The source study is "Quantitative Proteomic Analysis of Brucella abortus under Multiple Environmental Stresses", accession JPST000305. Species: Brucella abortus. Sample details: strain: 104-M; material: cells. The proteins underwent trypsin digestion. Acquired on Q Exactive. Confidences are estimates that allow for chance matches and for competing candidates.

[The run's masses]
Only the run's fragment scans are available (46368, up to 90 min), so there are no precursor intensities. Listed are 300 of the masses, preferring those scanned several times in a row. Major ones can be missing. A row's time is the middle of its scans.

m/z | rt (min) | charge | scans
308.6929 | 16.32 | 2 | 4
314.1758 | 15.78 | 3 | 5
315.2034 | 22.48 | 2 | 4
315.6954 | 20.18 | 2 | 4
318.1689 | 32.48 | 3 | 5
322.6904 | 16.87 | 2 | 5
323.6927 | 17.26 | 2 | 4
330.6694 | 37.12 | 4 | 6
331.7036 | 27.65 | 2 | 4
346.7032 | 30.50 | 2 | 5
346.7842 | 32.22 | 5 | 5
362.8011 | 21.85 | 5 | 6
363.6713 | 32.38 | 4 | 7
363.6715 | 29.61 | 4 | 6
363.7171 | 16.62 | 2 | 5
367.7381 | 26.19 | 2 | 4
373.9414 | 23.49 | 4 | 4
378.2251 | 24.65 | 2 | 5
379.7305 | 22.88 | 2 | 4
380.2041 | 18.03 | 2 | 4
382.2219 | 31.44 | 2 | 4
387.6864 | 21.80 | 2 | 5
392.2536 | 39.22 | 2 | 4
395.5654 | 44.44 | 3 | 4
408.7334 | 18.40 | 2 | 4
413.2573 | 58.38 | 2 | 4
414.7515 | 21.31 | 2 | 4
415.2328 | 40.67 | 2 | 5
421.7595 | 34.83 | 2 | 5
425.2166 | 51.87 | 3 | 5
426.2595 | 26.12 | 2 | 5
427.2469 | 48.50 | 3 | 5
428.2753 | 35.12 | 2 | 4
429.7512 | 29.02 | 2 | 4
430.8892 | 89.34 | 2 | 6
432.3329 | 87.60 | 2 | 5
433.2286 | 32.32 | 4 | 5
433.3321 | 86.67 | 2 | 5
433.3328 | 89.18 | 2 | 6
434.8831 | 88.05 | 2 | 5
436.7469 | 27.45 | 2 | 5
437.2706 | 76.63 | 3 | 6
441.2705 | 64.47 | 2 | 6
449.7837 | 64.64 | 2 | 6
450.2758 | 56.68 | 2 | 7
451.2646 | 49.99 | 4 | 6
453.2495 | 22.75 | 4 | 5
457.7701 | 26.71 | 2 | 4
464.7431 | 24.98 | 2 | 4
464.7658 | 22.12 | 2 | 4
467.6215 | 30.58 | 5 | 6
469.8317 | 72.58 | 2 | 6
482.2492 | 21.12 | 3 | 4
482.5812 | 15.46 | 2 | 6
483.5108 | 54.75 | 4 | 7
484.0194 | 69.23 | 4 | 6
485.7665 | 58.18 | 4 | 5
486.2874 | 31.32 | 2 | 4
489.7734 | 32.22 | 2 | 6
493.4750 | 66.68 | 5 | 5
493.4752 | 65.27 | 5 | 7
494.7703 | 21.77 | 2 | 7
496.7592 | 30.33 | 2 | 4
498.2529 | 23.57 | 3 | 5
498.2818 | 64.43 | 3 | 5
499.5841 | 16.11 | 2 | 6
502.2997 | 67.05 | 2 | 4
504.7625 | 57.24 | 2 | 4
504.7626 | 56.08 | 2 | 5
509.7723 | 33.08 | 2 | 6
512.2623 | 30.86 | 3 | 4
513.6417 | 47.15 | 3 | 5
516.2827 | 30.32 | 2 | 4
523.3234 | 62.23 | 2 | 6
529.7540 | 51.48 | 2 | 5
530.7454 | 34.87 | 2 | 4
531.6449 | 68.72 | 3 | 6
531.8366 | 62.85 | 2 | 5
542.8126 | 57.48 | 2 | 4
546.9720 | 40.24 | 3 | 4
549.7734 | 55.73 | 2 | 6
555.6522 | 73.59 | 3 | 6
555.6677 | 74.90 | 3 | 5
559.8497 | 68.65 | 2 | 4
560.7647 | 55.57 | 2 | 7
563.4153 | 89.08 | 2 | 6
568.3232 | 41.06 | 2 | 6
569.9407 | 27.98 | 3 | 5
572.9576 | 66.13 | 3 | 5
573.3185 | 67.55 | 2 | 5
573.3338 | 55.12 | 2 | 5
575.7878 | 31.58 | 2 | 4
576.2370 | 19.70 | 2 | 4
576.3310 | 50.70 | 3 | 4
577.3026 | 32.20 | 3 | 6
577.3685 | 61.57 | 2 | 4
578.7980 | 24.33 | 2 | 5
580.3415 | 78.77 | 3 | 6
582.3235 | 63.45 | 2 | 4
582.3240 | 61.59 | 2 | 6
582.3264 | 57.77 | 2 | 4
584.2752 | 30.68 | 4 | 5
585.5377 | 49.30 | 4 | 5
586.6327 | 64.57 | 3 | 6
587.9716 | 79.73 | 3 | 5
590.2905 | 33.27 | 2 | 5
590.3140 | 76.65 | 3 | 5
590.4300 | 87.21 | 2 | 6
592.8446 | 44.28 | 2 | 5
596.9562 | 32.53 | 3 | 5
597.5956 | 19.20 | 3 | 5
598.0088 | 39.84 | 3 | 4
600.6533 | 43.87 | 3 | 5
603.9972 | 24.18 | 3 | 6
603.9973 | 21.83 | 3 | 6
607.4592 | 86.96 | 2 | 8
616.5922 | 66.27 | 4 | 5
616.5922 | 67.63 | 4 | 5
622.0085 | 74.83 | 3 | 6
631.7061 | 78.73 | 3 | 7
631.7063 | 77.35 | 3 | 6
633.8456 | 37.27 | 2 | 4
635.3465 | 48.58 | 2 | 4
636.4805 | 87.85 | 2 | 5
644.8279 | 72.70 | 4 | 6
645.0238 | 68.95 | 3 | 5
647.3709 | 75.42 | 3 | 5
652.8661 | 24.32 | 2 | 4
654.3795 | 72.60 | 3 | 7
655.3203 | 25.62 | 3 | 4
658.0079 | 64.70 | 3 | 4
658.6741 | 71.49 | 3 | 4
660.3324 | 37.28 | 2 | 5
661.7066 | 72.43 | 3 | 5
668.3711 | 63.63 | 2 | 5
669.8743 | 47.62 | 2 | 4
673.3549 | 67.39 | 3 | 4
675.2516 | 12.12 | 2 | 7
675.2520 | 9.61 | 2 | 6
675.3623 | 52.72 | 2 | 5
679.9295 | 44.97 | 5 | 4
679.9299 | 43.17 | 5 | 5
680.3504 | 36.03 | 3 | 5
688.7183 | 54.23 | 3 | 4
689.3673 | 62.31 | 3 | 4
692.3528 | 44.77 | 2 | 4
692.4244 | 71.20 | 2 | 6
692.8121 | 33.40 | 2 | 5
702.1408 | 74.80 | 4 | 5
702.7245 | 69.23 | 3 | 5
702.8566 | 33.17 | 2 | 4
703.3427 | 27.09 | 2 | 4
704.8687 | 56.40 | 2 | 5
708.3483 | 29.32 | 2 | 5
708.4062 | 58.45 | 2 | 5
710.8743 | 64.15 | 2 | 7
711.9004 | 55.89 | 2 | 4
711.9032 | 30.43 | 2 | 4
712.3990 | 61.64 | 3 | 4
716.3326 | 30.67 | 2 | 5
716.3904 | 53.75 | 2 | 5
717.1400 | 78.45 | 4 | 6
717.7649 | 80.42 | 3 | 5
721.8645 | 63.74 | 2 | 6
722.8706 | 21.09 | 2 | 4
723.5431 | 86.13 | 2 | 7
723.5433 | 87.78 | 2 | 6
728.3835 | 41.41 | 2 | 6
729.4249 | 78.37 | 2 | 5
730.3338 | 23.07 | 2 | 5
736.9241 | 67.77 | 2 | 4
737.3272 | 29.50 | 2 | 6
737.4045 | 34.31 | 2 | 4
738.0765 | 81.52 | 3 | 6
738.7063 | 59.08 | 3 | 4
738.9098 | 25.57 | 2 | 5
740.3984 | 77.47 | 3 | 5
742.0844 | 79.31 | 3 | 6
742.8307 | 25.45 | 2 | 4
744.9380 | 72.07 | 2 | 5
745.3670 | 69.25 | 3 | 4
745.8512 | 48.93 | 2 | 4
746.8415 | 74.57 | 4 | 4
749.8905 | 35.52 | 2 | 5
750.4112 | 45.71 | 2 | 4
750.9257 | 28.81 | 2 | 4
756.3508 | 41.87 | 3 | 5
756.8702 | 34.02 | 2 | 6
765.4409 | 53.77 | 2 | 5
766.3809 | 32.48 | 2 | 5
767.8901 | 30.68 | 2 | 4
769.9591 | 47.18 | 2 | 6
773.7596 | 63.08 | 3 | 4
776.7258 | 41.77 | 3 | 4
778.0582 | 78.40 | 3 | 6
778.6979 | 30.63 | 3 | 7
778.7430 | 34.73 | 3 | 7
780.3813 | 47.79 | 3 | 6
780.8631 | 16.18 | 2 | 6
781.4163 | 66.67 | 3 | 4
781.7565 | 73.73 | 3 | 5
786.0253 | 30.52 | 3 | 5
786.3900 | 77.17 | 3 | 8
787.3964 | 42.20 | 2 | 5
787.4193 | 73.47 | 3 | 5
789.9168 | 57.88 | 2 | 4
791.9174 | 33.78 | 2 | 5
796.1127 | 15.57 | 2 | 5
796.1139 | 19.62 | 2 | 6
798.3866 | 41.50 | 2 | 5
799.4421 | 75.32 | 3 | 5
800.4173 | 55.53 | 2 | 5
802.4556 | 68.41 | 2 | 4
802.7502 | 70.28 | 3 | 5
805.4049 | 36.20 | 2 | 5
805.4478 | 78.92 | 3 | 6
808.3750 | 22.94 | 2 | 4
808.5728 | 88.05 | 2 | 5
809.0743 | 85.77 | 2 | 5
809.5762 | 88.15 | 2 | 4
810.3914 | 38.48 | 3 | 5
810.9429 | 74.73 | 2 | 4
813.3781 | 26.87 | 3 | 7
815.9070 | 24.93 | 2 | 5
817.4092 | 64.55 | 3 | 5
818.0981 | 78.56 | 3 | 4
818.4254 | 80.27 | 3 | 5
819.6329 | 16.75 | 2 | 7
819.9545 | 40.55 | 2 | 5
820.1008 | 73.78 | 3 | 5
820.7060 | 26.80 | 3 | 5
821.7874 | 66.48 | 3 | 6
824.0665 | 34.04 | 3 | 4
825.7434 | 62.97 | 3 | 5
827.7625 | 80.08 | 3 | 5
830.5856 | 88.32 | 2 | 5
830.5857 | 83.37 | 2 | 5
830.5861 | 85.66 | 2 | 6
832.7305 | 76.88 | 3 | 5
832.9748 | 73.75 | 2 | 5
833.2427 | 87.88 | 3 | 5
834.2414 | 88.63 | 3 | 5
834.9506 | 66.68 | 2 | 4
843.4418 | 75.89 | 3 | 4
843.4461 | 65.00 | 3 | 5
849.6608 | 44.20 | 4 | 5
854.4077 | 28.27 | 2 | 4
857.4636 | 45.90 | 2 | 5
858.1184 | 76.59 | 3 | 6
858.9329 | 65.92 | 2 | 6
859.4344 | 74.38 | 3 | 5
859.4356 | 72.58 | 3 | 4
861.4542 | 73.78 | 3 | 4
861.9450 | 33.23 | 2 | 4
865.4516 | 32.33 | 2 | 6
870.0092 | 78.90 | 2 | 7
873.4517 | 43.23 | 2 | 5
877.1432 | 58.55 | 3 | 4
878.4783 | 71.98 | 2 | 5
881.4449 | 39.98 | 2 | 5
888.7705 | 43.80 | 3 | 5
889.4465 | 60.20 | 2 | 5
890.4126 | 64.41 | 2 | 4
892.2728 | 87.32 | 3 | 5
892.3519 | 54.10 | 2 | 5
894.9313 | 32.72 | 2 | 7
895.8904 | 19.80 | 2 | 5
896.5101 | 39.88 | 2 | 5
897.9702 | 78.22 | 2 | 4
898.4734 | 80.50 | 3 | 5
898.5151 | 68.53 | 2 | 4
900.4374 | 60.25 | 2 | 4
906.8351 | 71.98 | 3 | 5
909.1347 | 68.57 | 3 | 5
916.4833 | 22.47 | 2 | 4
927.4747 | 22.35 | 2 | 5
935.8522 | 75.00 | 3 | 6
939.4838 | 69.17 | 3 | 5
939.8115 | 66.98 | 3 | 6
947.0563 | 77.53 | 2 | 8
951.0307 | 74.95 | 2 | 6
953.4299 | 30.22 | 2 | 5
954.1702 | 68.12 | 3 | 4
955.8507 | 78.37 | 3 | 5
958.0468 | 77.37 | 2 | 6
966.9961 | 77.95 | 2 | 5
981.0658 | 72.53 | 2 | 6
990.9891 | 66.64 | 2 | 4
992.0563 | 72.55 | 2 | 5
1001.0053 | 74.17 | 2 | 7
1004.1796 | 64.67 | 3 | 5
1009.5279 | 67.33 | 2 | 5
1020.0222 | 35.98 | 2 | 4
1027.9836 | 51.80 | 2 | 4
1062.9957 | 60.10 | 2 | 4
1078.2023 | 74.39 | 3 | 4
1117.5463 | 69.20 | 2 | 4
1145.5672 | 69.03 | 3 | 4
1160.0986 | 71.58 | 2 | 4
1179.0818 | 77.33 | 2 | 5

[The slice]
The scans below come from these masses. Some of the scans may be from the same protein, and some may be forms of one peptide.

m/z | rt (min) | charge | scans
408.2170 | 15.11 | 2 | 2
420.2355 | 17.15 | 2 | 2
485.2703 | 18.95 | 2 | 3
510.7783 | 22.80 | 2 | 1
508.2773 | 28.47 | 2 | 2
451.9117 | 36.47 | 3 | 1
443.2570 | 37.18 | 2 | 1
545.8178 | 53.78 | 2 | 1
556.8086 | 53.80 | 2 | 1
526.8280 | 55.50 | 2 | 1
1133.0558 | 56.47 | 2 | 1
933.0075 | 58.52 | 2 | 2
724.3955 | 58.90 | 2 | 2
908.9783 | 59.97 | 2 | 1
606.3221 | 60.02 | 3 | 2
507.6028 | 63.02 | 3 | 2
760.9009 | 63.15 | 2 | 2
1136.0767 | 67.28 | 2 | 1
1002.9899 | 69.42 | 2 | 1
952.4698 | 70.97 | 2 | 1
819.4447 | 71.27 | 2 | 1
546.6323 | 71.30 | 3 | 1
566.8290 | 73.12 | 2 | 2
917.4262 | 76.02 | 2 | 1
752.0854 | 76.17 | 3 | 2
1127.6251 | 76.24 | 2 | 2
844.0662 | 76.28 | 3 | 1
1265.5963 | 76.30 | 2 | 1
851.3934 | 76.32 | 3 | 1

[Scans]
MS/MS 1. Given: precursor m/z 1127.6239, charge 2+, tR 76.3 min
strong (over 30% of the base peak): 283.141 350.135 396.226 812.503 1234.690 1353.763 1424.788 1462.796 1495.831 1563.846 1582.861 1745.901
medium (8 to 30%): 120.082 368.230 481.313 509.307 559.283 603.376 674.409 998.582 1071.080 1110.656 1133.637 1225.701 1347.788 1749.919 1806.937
Annotated peaks: 812.503: y8, 998.582: y9, 1225.701: y11, 1353.763: y13, 1424.788: y14, 1495.831: y15, 1582.861: y16, 1745.901: y17, 1071.080: y22++, 396.226: b5, 509.307: b6, 368.230: a5, 481.313: a6, 283.141: int. PGGA, 559.283: int. PGGAIY
Ranked matches:
1. LPGGAIYSAAGANLWPAATAILR | very likely, 90%
Protein: enoyl-CoA hydratase (fadB, Q578S1)
Probably co-isolated: FSDVGWTDITSTTAVATEILK (2+, m/z 1128.08): 350.135: b3, 674.409: y6, 1133.637: y11, 1234.690: y12, 1462.796: y14, 1563.846: y15, 1749.919: y16, 1806.937: y17

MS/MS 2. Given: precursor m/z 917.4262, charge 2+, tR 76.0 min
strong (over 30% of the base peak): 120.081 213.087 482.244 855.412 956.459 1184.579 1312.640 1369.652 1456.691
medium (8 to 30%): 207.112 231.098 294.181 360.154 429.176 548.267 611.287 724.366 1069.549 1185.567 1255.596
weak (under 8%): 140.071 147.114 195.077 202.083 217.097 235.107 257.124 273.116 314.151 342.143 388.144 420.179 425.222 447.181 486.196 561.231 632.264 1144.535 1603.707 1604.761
Annotated peaks: 147.114: y1, 294.181: y2, 425.222: y3, 482.244: y4, 611.287: y5, 724.366: y6, 855.412: y7, 956.459: y8, 1069.549: y9, 1184.579: y10, 1255.596: y11, 1312.640: y12, 1369.652: y13, 1456.691: y14, 231.098: b2, 213.087: b2-H2O, 360.154: b3-H2O, 447.181: b4-H2O, 561.231: b6-H2O, 632.264: b7-H2O, 202.083: int. SGG, 207.112: int. FS-CO, 217.097: int. FS-H2O, 235.107: int. FS, 120.081: immonium F
Ranked matches:
1. ETFSGGADLTMLEGMFK | near certain, 99%
Protein: enoyl-CoA hydratase (fadB, Q578S1)

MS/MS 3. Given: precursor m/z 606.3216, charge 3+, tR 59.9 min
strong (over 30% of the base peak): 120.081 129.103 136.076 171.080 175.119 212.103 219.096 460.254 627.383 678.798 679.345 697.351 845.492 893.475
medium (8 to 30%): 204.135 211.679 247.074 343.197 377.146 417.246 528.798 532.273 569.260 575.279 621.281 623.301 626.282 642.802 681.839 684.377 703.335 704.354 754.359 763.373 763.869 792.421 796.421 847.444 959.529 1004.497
Annotated peaks: 204.135: y2, 417.246: y4, 532.273: y5, 679.345: y6, 792.421: y7, 893.475: y8, 343.197: b3, 697.351: b7, 796.421: b8, 129.103: y1-H2O, 1004.497: y9-NH3, 377.146: int. FDN, 120.081: immonium F
Ranked matches:
1. VKDPEGAVQTLFDNVGK | near certain, 99%
Protein: enoyl-CoA hydratase (fadB, Q578S1)

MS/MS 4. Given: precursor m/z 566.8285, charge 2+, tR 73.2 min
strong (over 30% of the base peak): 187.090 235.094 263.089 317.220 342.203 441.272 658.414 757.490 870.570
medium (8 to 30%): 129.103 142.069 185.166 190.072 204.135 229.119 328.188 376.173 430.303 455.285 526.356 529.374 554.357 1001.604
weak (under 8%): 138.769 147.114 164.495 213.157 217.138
Annotated peaks: 147.114: y1, 204.135: y2, 317.220: y3, 430.303: y4, 529.374: y5, 658.414: y6, 757.490: y7, 870.570: y8, 1001.604: y9, 263.089: b2, 376.173: b3, 129.103: y1-H2O, 235.094: a2, 229.119: int. VE, 328.188: int. VEV, 342.203: int. LVE, 441.272: int. LVEV, 455.285: int. EVIL
Ranked matches:
1. MMLVEVILGK | near certain, 99%
Protein: enoyl-CoA hydratase (fadB, Q578S1)

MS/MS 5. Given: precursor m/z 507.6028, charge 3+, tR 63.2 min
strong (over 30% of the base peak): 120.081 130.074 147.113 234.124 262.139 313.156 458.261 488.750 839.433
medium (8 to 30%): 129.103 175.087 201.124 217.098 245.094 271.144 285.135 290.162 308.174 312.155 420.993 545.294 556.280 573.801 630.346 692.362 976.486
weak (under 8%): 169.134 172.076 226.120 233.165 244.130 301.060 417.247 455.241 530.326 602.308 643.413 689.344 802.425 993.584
Annotated peaks: 147.113: y1, 262.139: y2, 458.261: y4, 545.294: y5, 692.362: y6, 839.433: y7, 573.801: y10++, 630.346: y11++, 488.750: b8++, 129.103: y1-H2O, 244.130: y2-H2O, 245.094: b2-NH3, 234.124: a2, 285.135: int. HF, 308.174: int. GIH, 312.155: int. PVD, 455.241: int. GIHF, 120.081: immonium F
Ranked matches:
1. NFIGIHFFSPVDK | near certain, 99%
Protein: enoyl-CoA hydratase (fadB, Q578S1)

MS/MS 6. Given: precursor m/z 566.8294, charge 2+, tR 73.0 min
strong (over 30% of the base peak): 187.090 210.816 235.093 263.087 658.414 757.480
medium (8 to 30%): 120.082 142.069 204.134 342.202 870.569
Same precursor as scan 4 and at about the same time. The peaks in common include that scan's b2, y2, y6, y7 and y8.
Annotated peaks: 204.134: y2, 658.414: y6, 757.480: y7, 870.569: y8, 263.087: b2, 235.093: a2, 342.202: int. LVE
Ranked matches:
1. MMLVEVILGK | very likely, 90%
Protein: enoyl-CoA hydratase (fadB, Q578S1)

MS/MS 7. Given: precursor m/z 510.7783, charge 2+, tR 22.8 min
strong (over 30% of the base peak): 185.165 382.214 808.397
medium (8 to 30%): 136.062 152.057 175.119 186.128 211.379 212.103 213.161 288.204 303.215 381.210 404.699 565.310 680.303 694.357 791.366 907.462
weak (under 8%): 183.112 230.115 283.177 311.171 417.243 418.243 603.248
Annotated peaks: 303.215: y2, 418.243: y3, 565.310: y4, 694.357: y5, 808.397: y6, 404.699: y6++, 907.462: y7, 213.161: b2, 791.366: y6-NH3, 185.165: a2
Ranked matches:
1. LVNEFDRK | near certain, 99%
Protein: enoyl-CoA hydratase (fadB, Q578S1)

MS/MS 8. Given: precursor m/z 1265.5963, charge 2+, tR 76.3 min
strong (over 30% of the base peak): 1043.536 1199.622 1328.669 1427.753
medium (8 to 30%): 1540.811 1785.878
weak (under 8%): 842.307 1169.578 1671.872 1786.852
Annotated peaks: 1043.536: y10, 1199.622: y12, 1328.669: y13, 1427.753: y14, 1540.811: y15, 1671.872: y16, 1785.878: y17, 842.307: b7-NH3
Ranked matches:
1. YMSEAYNMLVEGVPAAMIENAAR | very likely, 90%
Protein: enoyl-CoA hydratase (fadB, Q578S1)

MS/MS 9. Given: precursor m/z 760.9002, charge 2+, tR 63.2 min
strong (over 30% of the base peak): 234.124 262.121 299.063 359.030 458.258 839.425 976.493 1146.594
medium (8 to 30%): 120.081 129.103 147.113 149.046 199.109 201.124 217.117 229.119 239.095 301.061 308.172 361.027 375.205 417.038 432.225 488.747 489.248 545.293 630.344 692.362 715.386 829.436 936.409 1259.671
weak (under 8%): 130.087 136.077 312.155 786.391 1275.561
Same neutral mass as scan 5, at another charge and at about the same time. Recurring here: that scan's b8++, y1, y4, y5, y6 and y7.
Annotated peaks: 147.113: y1, 458.258: y4, 545.293: y5, 692.362: y6, 839.425: y7, 1146.594: y10, 262.121: b2, 375.205: b3, 432.225: b4, 829.436: b7, 976.493: b8, 488.747: b8++, 1259.671: b11, 630.344: b11++, 129.103: y1-H2O, 130.087: y1-NH3, 234.124: a2, 308.172: int. GIH, 312.155: int. PVD, 120.081: immonium F, 489.248: b8++ 13C
Ranked matches:
1. NFIGIHFFSPVDK | near certain, 99%
Protein: enoyl-CoA hydratase (fadB, Q578S1)

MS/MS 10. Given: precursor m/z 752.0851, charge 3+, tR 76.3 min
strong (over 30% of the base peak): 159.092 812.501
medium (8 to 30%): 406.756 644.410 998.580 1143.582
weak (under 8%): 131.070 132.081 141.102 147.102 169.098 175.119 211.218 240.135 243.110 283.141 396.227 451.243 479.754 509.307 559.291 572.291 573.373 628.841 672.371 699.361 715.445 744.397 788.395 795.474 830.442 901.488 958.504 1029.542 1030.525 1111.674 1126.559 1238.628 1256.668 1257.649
The same neutral mass as scan 1, in a different charge state and at about the same time. Shared peaks include scan 1's b5, b6, y8 and y9.
Annotated peaks: 175.119: y1, 573.373: y5, 644.410: y6, 715.445: y7, 812.501: y8, 406.756: y8++, 998.580: y9, 1111.674: y10, 396.227: b5, 509.307: b6, 672.371: b7, 830.442: b9, 901.488: b10, 958.504: b11, 1029.542: b12, 1143.582: b13, 1256.668: b14, 795.474: y8-NH3, 1126.559: b13-NH3, 141.102: int. PA-CO, 169.098: int. PA, 240.135: int. PAA, 243.110: int. GAN, 283.141: int. PGGA, 559.291: int. PGGAIY, 159.092: immonium W
Ranked matches:
1. LPGGAIYSAAGANLWPAATAILR | near certain, 98%
Protein: enoyl-CoA hydratase (fadB, Q578S1)

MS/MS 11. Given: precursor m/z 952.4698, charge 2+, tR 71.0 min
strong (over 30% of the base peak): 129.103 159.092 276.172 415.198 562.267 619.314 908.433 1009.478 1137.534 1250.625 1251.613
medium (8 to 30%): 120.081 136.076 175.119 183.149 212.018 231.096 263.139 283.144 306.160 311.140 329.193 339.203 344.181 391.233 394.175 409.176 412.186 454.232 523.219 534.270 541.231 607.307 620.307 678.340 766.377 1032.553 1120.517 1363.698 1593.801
Annotated peaks: 175.119: y1, 607.307: y5, 678.340: y6, 908.433: y8, 1009.478: y9, 1137.534: y10, 1250.625: y11, 1363.698: y12, 1593.801: y14, 311.140: b2, 412.186: b3, 541.231: b4, 1120.517: y10-NH3, 394.175: b3-H2O, 523.219: b4-H2O, 283.144: a2, 231.096: int. TE, 344.181: int. TEI, 120.081: immonium F, 136.076: immonium Y
Ranked matches:
1. YFTEILQTTEAGMMIR | near certain, 99%
Protein: enoyl-CoA hydratase (fadB, Q578S1)

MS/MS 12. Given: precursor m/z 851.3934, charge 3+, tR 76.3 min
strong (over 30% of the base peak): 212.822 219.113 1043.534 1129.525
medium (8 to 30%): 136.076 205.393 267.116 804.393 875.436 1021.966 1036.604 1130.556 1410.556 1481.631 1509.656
Annotated peaks: 804.393: y7, 875.436: y8, 1043.534: y10, 1129.525: y21++, 1410.556: b12, 1509.656: b13, 267.116: a2, 1481.631: a13, 136.076: immonium Y
Ranked matches:
1. YMSEAYNMLVEGVPAAMIENAAR + a sodium ion in place of a proton (+21.982 Da) (site open) | toss-up, 40%
Protein: enoyl-CoA hydratase (fadB, Q578S1), if the peptide is right

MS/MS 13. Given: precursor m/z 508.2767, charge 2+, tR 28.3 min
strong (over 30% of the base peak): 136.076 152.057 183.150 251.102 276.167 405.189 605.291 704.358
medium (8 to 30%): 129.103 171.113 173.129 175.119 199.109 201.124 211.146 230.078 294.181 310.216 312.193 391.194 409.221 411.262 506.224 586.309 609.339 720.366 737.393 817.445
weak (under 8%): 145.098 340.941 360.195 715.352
Annotated peaks: 175.119: y1, 276.167: y2, 391.194: y3, 506.224: y4, 605.291: y5, 704.358: y6, 817.445: y7, 409.221: y7++, 199.109: b2, 312.193: b3, 411.262: b4, 294.181: b3-H2O, 171.113: a2, 183.150: int. PI-CO, 211.146: int. PI, 310.216: int. PIV
Ranked matches:
1. TPIVVN[Deamidated]DTR | near certain, 99%
Protein: enoyl-CoA hydratase (fadB, Q578S1)

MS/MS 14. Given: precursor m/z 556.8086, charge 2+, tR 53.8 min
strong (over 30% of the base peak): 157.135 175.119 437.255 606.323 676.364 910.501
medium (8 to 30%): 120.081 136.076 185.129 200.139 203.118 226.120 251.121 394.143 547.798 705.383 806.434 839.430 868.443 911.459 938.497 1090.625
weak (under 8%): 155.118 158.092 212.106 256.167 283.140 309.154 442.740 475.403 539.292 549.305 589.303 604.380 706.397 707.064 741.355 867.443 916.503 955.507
Annotated peaks: 175.119: y1, 437.255: y3, 185.129: b2, 256.167: b3, 676.364: b7, 839.430: b8, 938.497: b9, 158.092: y1-NH3, 741.355: y6-NH3, 911.459: y8-NH3, 157.135: a2, 910.501: a9, 547.798: parent-H2O++, 136.076: immonium Y
Ranked matches:
1. ALAVALDYVR + a sodium ion in place of a proton (+21.982 Da) (site open) | very likely, 90%
Protein: enoyl-CoA hydratase (fadB, Q578S1)

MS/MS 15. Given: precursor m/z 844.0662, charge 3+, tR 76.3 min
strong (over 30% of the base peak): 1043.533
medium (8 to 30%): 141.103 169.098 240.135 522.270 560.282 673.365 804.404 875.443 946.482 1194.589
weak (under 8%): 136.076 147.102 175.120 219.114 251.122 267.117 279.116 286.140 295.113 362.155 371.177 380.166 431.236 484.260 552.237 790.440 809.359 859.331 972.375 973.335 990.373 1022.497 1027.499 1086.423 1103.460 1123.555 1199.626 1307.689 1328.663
Same neutral mass as scan 8, at another charge and at about the same time. Recurring here: scan 8's y10, y12 and y13.
Annotated peaks: 175.120: y1, 431.236: y4, 560.282: y5, 673.365: y6, 804.404: y7, 875.443: y8, 946.482: y9, 1043.533: y10, 522.270: y10++, 1199.626: y12, 1328.663: y13, 295.113: b2, 859.331: b7, 990.373: b8, 1103.460: b9, 1086.423: b9-NH3, 267.117: a2, 141.103: int. PA-CO, 169.098: int. PA, 240.135: int. PAA, 286.140: int. VEG, 371.177: int. PAAM, 484.260: int. PAAMI, 136.076: immonium Y
Ranked matches:
1. YMSEAYNMLVEGVPAAMIENAAR | near certain, 99%
Protein: enoyl-CoA hydratase (fadB, Q578S1)

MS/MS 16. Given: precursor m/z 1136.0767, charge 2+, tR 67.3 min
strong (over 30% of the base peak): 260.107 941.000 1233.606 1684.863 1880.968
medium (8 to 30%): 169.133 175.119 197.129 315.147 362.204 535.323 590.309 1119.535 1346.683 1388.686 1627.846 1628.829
Annotated peaks: 362.204: y3, 590.309: y5, 1119.535: y10, 1233.606: y11, 1346.683: y12, 1627.846: y15, 1684.863: y16, 1880.968: y18, 941.000: y18++, 260.107: b3, 169.133: int. PV-CO, 197.129: int. PV, 535.323: int. PVGPLA
Ranked matches:
1. MAGMPVGPLALNDETAIDLSQK | very likely, 90%
Protein: enoyl-CoA hydratase (fadB, Q578S1)

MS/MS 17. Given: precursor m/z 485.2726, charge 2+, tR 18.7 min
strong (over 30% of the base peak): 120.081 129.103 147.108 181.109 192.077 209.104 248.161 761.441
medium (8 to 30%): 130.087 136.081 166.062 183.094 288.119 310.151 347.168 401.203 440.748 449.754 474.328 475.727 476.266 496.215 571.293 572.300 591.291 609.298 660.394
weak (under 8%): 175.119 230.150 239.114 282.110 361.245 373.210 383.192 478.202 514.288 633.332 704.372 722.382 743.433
Annotated peaks: 248.161: y2, 361.245: y3, 474.328: y4, 660.394: y6, 761.441: y7, 449.754: y8++, 209.104: b2, 310.151: b3, 496.215: b5, 609.298: b6, 722.382: b7, 129.103: y1-H2O, 130.087: y1-NH3, 230.150: y2-H2O, 743.433: y7-H2O, 440.748: y8-H2O++, 478.202: b5-H2O, 591.291: b6-H2O, 704.372: b7-H2O, 181.109: a2, 476.266: parent-H2O++, 239.114: int. HT, 288.119: int. TAD, 401.203: int. TADL
Ranked matches:
1. AHTADLITK | near certain, 99%
Protein: enoyl-CoA hydratase (fadB, Q578S1)

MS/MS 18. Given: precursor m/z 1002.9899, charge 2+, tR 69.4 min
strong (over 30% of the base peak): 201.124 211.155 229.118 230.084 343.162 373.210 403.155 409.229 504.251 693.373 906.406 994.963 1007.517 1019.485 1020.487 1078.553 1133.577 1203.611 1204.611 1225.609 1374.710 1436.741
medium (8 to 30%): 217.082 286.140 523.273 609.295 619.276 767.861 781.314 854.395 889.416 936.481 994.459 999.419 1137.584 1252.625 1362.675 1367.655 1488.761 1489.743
Annotated peaks: 373.210: y3, 504.251: y4, 619.276: y5, 906.406: y7, 1019.485: y8, 1203.611: y10, 229.118: b2, 854.395: b9-H2O, 201.124: a2, 286.140: int. DGI, 1020.487: y8 13C, 1204.611: y10 13C
Ranked matches:
1. VETDADGIALITWDMPEK with an M+1 precursor | very likely, 90%
Protein: enoyl-CoA hydratase (fadB, Q578S1)

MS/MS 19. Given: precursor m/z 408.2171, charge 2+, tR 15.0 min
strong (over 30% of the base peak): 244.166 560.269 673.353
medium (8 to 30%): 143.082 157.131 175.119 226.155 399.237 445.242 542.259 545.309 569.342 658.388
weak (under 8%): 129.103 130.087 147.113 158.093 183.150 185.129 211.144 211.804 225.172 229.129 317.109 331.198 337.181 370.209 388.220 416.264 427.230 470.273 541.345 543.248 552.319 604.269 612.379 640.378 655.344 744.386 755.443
Annotated peaks: 147.113: y1, 673.353: y7, 337.181: y7++, 744.386: y8, 143.082: b2, 129.103: y1-H2O, 130.087: y1-NH3, 655.344: y7-H2O
Ranked matches:
1. AASDAPGVK | toss-up, 55%
Protein: enoyl-CoA hydratase (fadB, Q578S1), if the peptide is right
Probably co-isolated: RLEAVAR (2+, m/z 407.75): 175.119: y1, 399.237: b3, 416.264: y4, 470.273: b4, 545.309: y5, 569.342: b5, 640.378: b6, 658.388: y6

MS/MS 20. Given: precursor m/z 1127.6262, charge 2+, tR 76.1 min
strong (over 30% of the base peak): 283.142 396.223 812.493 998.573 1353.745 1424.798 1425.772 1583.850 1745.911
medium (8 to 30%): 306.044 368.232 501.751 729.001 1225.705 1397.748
The same neutral mass as scan 10, at another charge and at about the same time. Recurring here: that scan's b5, y8 and y9.
Annotated peaks: 812.493: y8, 998.573: y9, 1225.705: y11, 1353.745: y13, 1424.798: y14, 1745.911: y17, 396.223: b5
Ranked matches:
1. LPGGAIYSAAGANLWPAATAILR | very likely, 90%
Protein: enoyl-CoA hydratase (fadB, Q578S1)

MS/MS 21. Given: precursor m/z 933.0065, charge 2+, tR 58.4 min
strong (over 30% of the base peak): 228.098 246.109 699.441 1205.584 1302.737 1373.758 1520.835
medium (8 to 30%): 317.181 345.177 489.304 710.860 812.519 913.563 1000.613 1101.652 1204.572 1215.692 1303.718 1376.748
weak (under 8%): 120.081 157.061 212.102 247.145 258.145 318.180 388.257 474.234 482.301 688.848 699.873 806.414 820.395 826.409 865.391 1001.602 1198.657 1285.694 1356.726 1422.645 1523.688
Annotated peaks: 388.257: y4, 489.304: y5, 699.441: y7, 812.519: y8, 913.563: y9, 1000.613: y10, 1101.652: y11, 1215.692: y12, 1302.737: y13, 1373.758: y14, 1520.835: y15, 246.109: b3, 345.177: b4, 865.391: b9, 1198.657: y12-NH3, 1285.694: y13-NH3, 1356.726: y14-NH3, 157.061: b2-H2O, 228.098: b3-H2O, 474.234: b5-H2O, 317.181: a4, 247.145: int. VF, 258.145: int. SAV, 318.180: int. AVF, 482.301: int. PITGL, 120.081: immonium F
Ranked matches:
1. SSAVFASNTSTLPITGLAK | near certain, 99%
Protein: enoyl-CoA hydratase (fadB, Q578S1)

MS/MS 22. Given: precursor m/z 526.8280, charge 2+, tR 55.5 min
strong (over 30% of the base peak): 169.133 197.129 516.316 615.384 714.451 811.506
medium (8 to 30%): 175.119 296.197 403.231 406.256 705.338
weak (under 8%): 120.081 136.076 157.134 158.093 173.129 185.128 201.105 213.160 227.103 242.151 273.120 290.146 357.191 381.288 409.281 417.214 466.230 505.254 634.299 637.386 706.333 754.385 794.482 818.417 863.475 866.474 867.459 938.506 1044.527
Annotated peaks: 175.119: y1, 290.146: y2, 403.231: y3, 516.316: y4, 615.384: y5, 714.451: y6, 811.506: y7, 406.256: y7++, 242.151: b3, 158.093: y1-NH3, 273.120: y2-NH3, 794.482: y7-NH3, 169.133: int. PV-CO, 197.129: int. PV, 213.160: int. VL, 296.197: int. PVV, 409.281: int. IPVV
Ranked matches:
1. AGIPVVLIDR | near certain, 99%
Protein: enoyl-CoA hydratase (fadB, Q578S1)

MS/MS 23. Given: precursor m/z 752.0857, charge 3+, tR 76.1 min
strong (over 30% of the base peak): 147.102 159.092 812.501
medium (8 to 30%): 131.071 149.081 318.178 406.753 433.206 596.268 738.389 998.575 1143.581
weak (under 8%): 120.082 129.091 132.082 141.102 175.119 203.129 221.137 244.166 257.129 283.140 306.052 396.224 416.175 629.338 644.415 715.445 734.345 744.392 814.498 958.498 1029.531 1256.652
The same precursor as scan 10 and at about the same time. Shared peaks include scan 10's b13, b14, y1, y6, y7, y8, y8++ and y9.
Annotated peaks: 175.119: y1, 644.415: y6, 715.445: y7, 812.501: y8, 406.753: y8++, 998.575: y9, 396.224: b5, 958.498: b11, 1029.531: b12, 1143.581: b13, 1256.652: b14, 283.140: int. PGGA, 159.092: immonium W
Ranked matches:
1. LPGGAIYSAAGANLWPAATAILR | very likely, 90%
Protein: enoyl-CoA hydratase (fadB, Q578S1)

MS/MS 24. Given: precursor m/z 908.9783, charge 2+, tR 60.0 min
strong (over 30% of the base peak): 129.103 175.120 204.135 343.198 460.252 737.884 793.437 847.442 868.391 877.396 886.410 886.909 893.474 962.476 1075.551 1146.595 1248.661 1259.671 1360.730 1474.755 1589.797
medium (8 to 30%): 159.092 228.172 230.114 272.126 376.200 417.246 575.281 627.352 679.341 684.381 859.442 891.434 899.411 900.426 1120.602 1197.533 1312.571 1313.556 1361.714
The same neutral mass as scan 3, in a different charge state and at about the same time. The peaks in common include scan 3's b3, y2, y4, y6 and y8.
Annotated peaks: 204.135: y2, 417.246: y4, 679.341: y6, 893.474: y8, 1120.602: y10, 1248.661: y12, 1474.755: y14, 737.884: y14++, 1589.797: y15, 859.442: y16++, 228.172: b2, 343.198: b3, 129.103: y1-H2O
Ranked matches:
1. VKDPEGAVQTLFDNVGK | near certain, 99%
Protein: enoyl-CoA hydratase (fadB, Q578S1)

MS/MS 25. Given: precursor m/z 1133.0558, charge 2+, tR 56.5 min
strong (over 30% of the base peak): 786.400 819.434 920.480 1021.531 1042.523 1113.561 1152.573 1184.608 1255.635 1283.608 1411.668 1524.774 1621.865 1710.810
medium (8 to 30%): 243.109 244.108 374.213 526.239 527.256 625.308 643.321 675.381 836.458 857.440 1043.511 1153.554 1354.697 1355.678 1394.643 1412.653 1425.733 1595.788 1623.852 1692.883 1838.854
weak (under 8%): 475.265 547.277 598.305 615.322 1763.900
Annotated peaks: 374.213: y3, 475.265: y4, 675.381: y6, 819.434: y8, 920.480: y9, 1021.531: y10, 1152.573: y11, 1283.608: y12, 1411.668: y13, 1524.774: y14, 1595.788: y15, 1710.810: y16, 1838.854: y17, 1394.643: y13-NH3, 243.109: int. NQ
Ranked matches:
1. LANQQDALQMMTTGSSLTAQR | near certain, 99%
Protein: enoyl-CoA hydratase (fadB, Q578S1)
Probably co-isolated: WGVSAAAPVAVAAAGGAAPAAAAEEK (2+, m/z 1132.59): 244.108: b2, 547.277: y5, 643.321: b7, 786.400: y8, 857.440: y9, 1042.523: y12, 1113.561: y13, 1255.635: y15, 1354.697: y16, 1425.733: y17, 1621.865: y19, 1692.883: y20

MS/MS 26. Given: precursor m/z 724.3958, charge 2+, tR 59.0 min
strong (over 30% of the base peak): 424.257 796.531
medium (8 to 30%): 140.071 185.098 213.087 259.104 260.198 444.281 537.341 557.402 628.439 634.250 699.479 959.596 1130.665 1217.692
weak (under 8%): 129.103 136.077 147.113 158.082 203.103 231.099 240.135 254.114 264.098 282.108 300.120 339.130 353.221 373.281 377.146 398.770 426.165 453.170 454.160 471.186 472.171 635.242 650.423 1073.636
Annotated peaks: 147.113: y1, 260.198: y2, 373.281: y3, 557.402: y5, 628.439: y6, 699.479: y7, 796.531: y8, 398.770: y8++, 959.596: y9, 1073.636: y10, 1130.665: y11, 1217.692: y12, 231.099: b2, 129.103: y1-H2O, 213.087: b2-H2O, 300.120: b3-H2O, 471.186: b5-H2O, 472.171: b5-NH3, 634.250: b6-H2O, 203.103: a2, 240.135: int. PAA, 259.104: int. SGN, 353.221: int. PAAL, 424.257: int. PAALA, 537.341: int. PAALAI, 136.077: immonium Y
Ranked matches:
1. ETSGNYPAALAILK | near certain, 99%
Protein: enoyl-CoA hydratase (fadB, Q578S1)

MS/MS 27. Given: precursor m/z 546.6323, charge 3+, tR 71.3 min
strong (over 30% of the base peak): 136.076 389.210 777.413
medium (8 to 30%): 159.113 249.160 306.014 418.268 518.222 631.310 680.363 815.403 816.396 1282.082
Annotated peaks: 159.113: y3++, 418.268: y4, 680.363: y6, 777.413: y7, 389.210: y7++, 518.222: b5-H2O, 631.310: b6-H2O, 136.076: immonium Y
Ranked matches:
1. SVYEGLLVPFDTGLK | very likely, 90%
Protein: enoyl-CoA hydratase (fadB, Q578S1)

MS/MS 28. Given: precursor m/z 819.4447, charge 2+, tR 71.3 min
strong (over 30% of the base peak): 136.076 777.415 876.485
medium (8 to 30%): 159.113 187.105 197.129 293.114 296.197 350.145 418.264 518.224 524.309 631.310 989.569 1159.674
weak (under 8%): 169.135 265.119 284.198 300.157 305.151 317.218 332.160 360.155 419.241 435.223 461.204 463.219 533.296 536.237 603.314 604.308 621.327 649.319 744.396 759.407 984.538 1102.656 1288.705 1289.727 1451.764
Annotated peaks: 317.218: y3, 418.264: y4, 533.296: y5, 777.415: y7, 876.485: y8, 989.569: y9, 1102.656: y10, 1159.674: y11, 1288.705: y12, 1451.764: y13, 187.105: b2, 536.237: b5, 649.319: b6, 759.407: y7-H2O, 332.160: b3-H2O, 461.204: b4-H2O, 518.224: b5-H2O, 631.310: b6-H2O, 744.396: b7-H2O, 159.113: a2, 621.327: a6, 169.135: int. VP-CO, 197.129: int. VP, 265.119: int. YE-CO, 284.198: int. GLL, 293.114: int. YE, 300.157: int. EGL, 360.155: int. PFD, 463.219: int. YEGL, 136.076: immonium Y
Ranked matches:
1. SVYEGLLVPFDTGLK | near certain, 99%
Protein: enoyl-CoA hydratase (fadB, Q578S1)

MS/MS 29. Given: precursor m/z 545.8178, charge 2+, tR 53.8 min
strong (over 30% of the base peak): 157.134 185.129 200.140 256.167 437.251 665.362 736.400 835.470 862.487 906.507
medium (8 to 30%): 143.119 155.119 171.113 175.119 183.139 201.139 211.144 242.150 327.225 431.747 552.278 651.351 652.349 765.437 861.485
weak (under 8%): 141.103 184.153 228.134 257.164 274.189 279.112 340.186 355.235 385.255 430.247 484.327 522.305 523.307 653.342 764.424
Against scan 14, this peptide measures about 21.98 Da lighter. The peaks in common include scan 14's b2, b3, y1 and y3.
Annotated peaks: 175.119: y1, 274.189: y2, 437.251: y3, 552.278: y4, 665.362: y5, 736.400: y6, 835.470: y7, 906.507: y8, 185.129: b2, 256.167: b3, 355.235: b4, 257.164: y2-NH3, 157.134: a2, 143.119: int. AV-CO, 171.113: int. AV, 242.150: int. AVA
Ranked matches:
1. ALAVALDYVR | near certain, 99%
Protein: enoyl-CoA hydratase (fadB, Q578S1)

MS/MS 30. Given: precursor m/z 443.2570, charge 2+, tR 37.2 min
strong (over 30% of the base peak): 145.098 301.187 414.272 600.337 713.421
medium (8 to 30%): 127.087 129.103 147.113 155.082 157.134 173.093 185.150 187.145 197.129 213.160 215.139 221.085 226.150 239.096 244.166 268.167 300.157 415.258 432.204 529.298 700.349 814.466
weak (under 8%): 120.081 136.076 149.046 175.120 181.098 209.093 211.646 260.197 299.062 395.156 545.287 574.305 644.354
Annotated peaks: 147.113: y1, 244.166: y2, 301.187: y3, 414.272: y4, 529.298: y5, 600.337: y6, 713.421: y7, 814.466: y8, 173.093: b2, 129.103: y1-H2O, 155.082: b2-H2O, 268.167: b3-H2O, 145.098: a2, 187.145: int. TL-CO, 197.129: int. TL-H2O, 215.139: int. TL, 300.157: int. LAD
Ranked matches:
1. ATLADLGPK | near certain, 99%
Protein: enoyl-CoA hydratase (fadB, Q578S1)

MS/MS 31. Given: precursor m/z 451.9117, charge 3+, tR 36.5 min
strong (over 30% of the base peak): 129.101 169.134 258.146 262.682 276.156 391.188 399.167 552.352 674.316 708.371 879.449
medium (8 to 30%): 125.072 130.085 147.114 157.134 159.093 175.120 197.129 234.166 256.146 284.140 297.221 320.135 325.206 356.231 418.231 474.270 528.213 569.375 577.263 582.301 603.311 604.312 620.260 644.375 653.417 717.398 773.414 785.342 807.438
Annotated peaks: 147.114: y1, 276.156: y2, 391.188: y3, 577.263: y4, 674.316: y5, 356.231: b4, 552.352: b6, 604.312: b11++, 130.085: y1-NH3, 258.146: y2-H2O, 785.342: y6-NH3, 399.167: int. PWD, 528.213: int. PWDE, 159.093: immonium W
Ranked matches:
1. GGLKPVQPWDEK | near certain, 99%
Protein: enoyl-CoA hydratase (fadB, Q578S1)

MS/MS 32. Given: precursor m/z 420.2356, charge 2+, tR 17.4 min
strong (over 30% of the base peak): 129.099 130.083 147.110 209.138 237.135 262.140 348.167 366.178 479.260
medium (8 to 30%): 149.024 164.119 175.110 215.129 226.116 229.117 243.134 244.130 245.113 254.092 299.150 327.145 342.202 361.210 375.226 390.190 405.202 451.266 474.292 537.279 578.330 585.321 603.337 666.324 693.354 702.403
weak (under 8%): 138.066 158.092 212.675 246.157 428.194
Annotated peaks: 147.110: y1, 262.140: y2, 361.210: y3, 474.292: y4, 603.337: y5, 702.403: y6, 237.135: b2, 366.178: b3, 479.260: b4, 578.330: b5, 693.354: b6, 244.130: y2-H2O, 245.113: y2-NH3, 585.321: y5-H2O, 348.167: b3-H2O, 209.138: a2, 451.266: a4, 229.117: int. VE, 243.134: int. EL, 342.202: int. VEL
Ranked matches:
1. HVELVDK | near certain, 99%
Protein: enoyl-CoA hydratase (fadB, Q578S1)

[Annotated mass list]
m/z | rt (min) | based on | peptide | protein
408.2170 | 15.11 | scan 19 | AASDAPGVK (uncertain) | fadB, if the peptide is right
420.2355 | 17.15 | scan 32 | HVELVDK | fadB
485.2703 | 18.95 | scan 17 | AHTADLITK | fadB
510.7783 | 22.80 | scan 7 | LVNEFDRK | fadB
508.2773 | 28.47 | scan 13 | TPIVVN[Deamidated]DTR | fadB
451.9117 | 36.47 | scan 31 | GGLKPVQPWDEK | fadB
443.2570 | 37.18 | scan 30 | ATLADLGPK | fadB
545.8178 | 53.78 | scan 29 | ALAVALDYVR | fadB
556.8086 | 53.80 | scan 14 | ALAVALDYVR with a sodium ion in place of a proton (+21.982 Da); the site is not settled | fadB
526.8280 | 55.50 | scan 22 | AGIPVVLIDR | fadB
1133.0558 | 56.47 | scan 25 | LANQQDALQMMTTGSSLTAQR | fadB
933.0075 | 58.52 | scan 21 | SSAVFASNTSTLPITGLAK | fadB
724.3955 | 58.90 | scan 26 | ETSGNYPAALAILK | fadB
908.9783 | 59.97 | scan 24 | VKDPEGAVQTLFDNVGK | fadB
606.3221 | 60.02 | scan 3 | VKDPEGAVQTLFDNVGK | fadB
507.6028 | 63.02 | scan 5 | NFIGIHFFSPVDK | fadB
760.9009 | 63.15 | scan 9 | NFIGIHFFSPVDK | fadB
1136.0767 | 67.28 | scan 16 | MAGMPVGPLALNDETAIDLSQK | fadB
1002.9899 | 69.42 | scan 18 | VETDADGIALITWDMPEK with an M+1 precursor | fadB
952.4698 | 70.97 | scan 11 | YFTEILQTTEAGMMIR | fadB
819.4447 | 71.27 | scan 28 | SVYEGLLVPFDTGLK | fadB
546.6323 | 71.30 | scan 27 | SVYEGLLVPFDTGLK | fadB
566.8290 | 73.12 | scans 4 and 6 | MMLVEVILGK | fadB
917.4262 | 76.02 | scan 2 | ETFSGGADLTMLEGMFK | fadB
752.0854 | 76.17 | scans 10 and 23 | LPGGAIYSAAGANLWPAATAILR | fadB
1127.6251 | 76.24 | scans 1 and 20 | LPGGAIYSAAGANLWPAATAILR | fadB
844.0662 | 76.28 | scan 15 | YMSEAYNMLVEGVPAAMIENAAR | fadB
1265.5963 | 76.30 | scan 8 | YMSEAYNMLVEGVPAAMIENAAR | fadB
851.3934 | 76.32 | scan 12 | YMSEAYNMLVEGVPAAMIENAAR and a sodium ion in place of a proton (+21.982 Da), position not fixed by the fragments (only a guess) | fadB, if the peptide is right

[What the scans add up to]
- Scans 1, 2, 3, 4, 5, 6, 7, 8, 9, 10, 11, 13, 14, 15, 16, 17, 18, 20, 21, 22, 23, 24, 25, 26, 27, 28, 29, 30, 31 and 32: 21 peptides of enoyl-CoA hydratase (fadB, Q578S1). These scans cover residues 8-25, 61-77, 84-100, 169-189, 215-226, 230-252, 254-282, 287-302, 348-357, 367-375, 433-451, 458-480, 486-495, 500-508, 519-563, 567-575 and 581-595 of its 738 residues. Scans 12 and 19 may belong here too.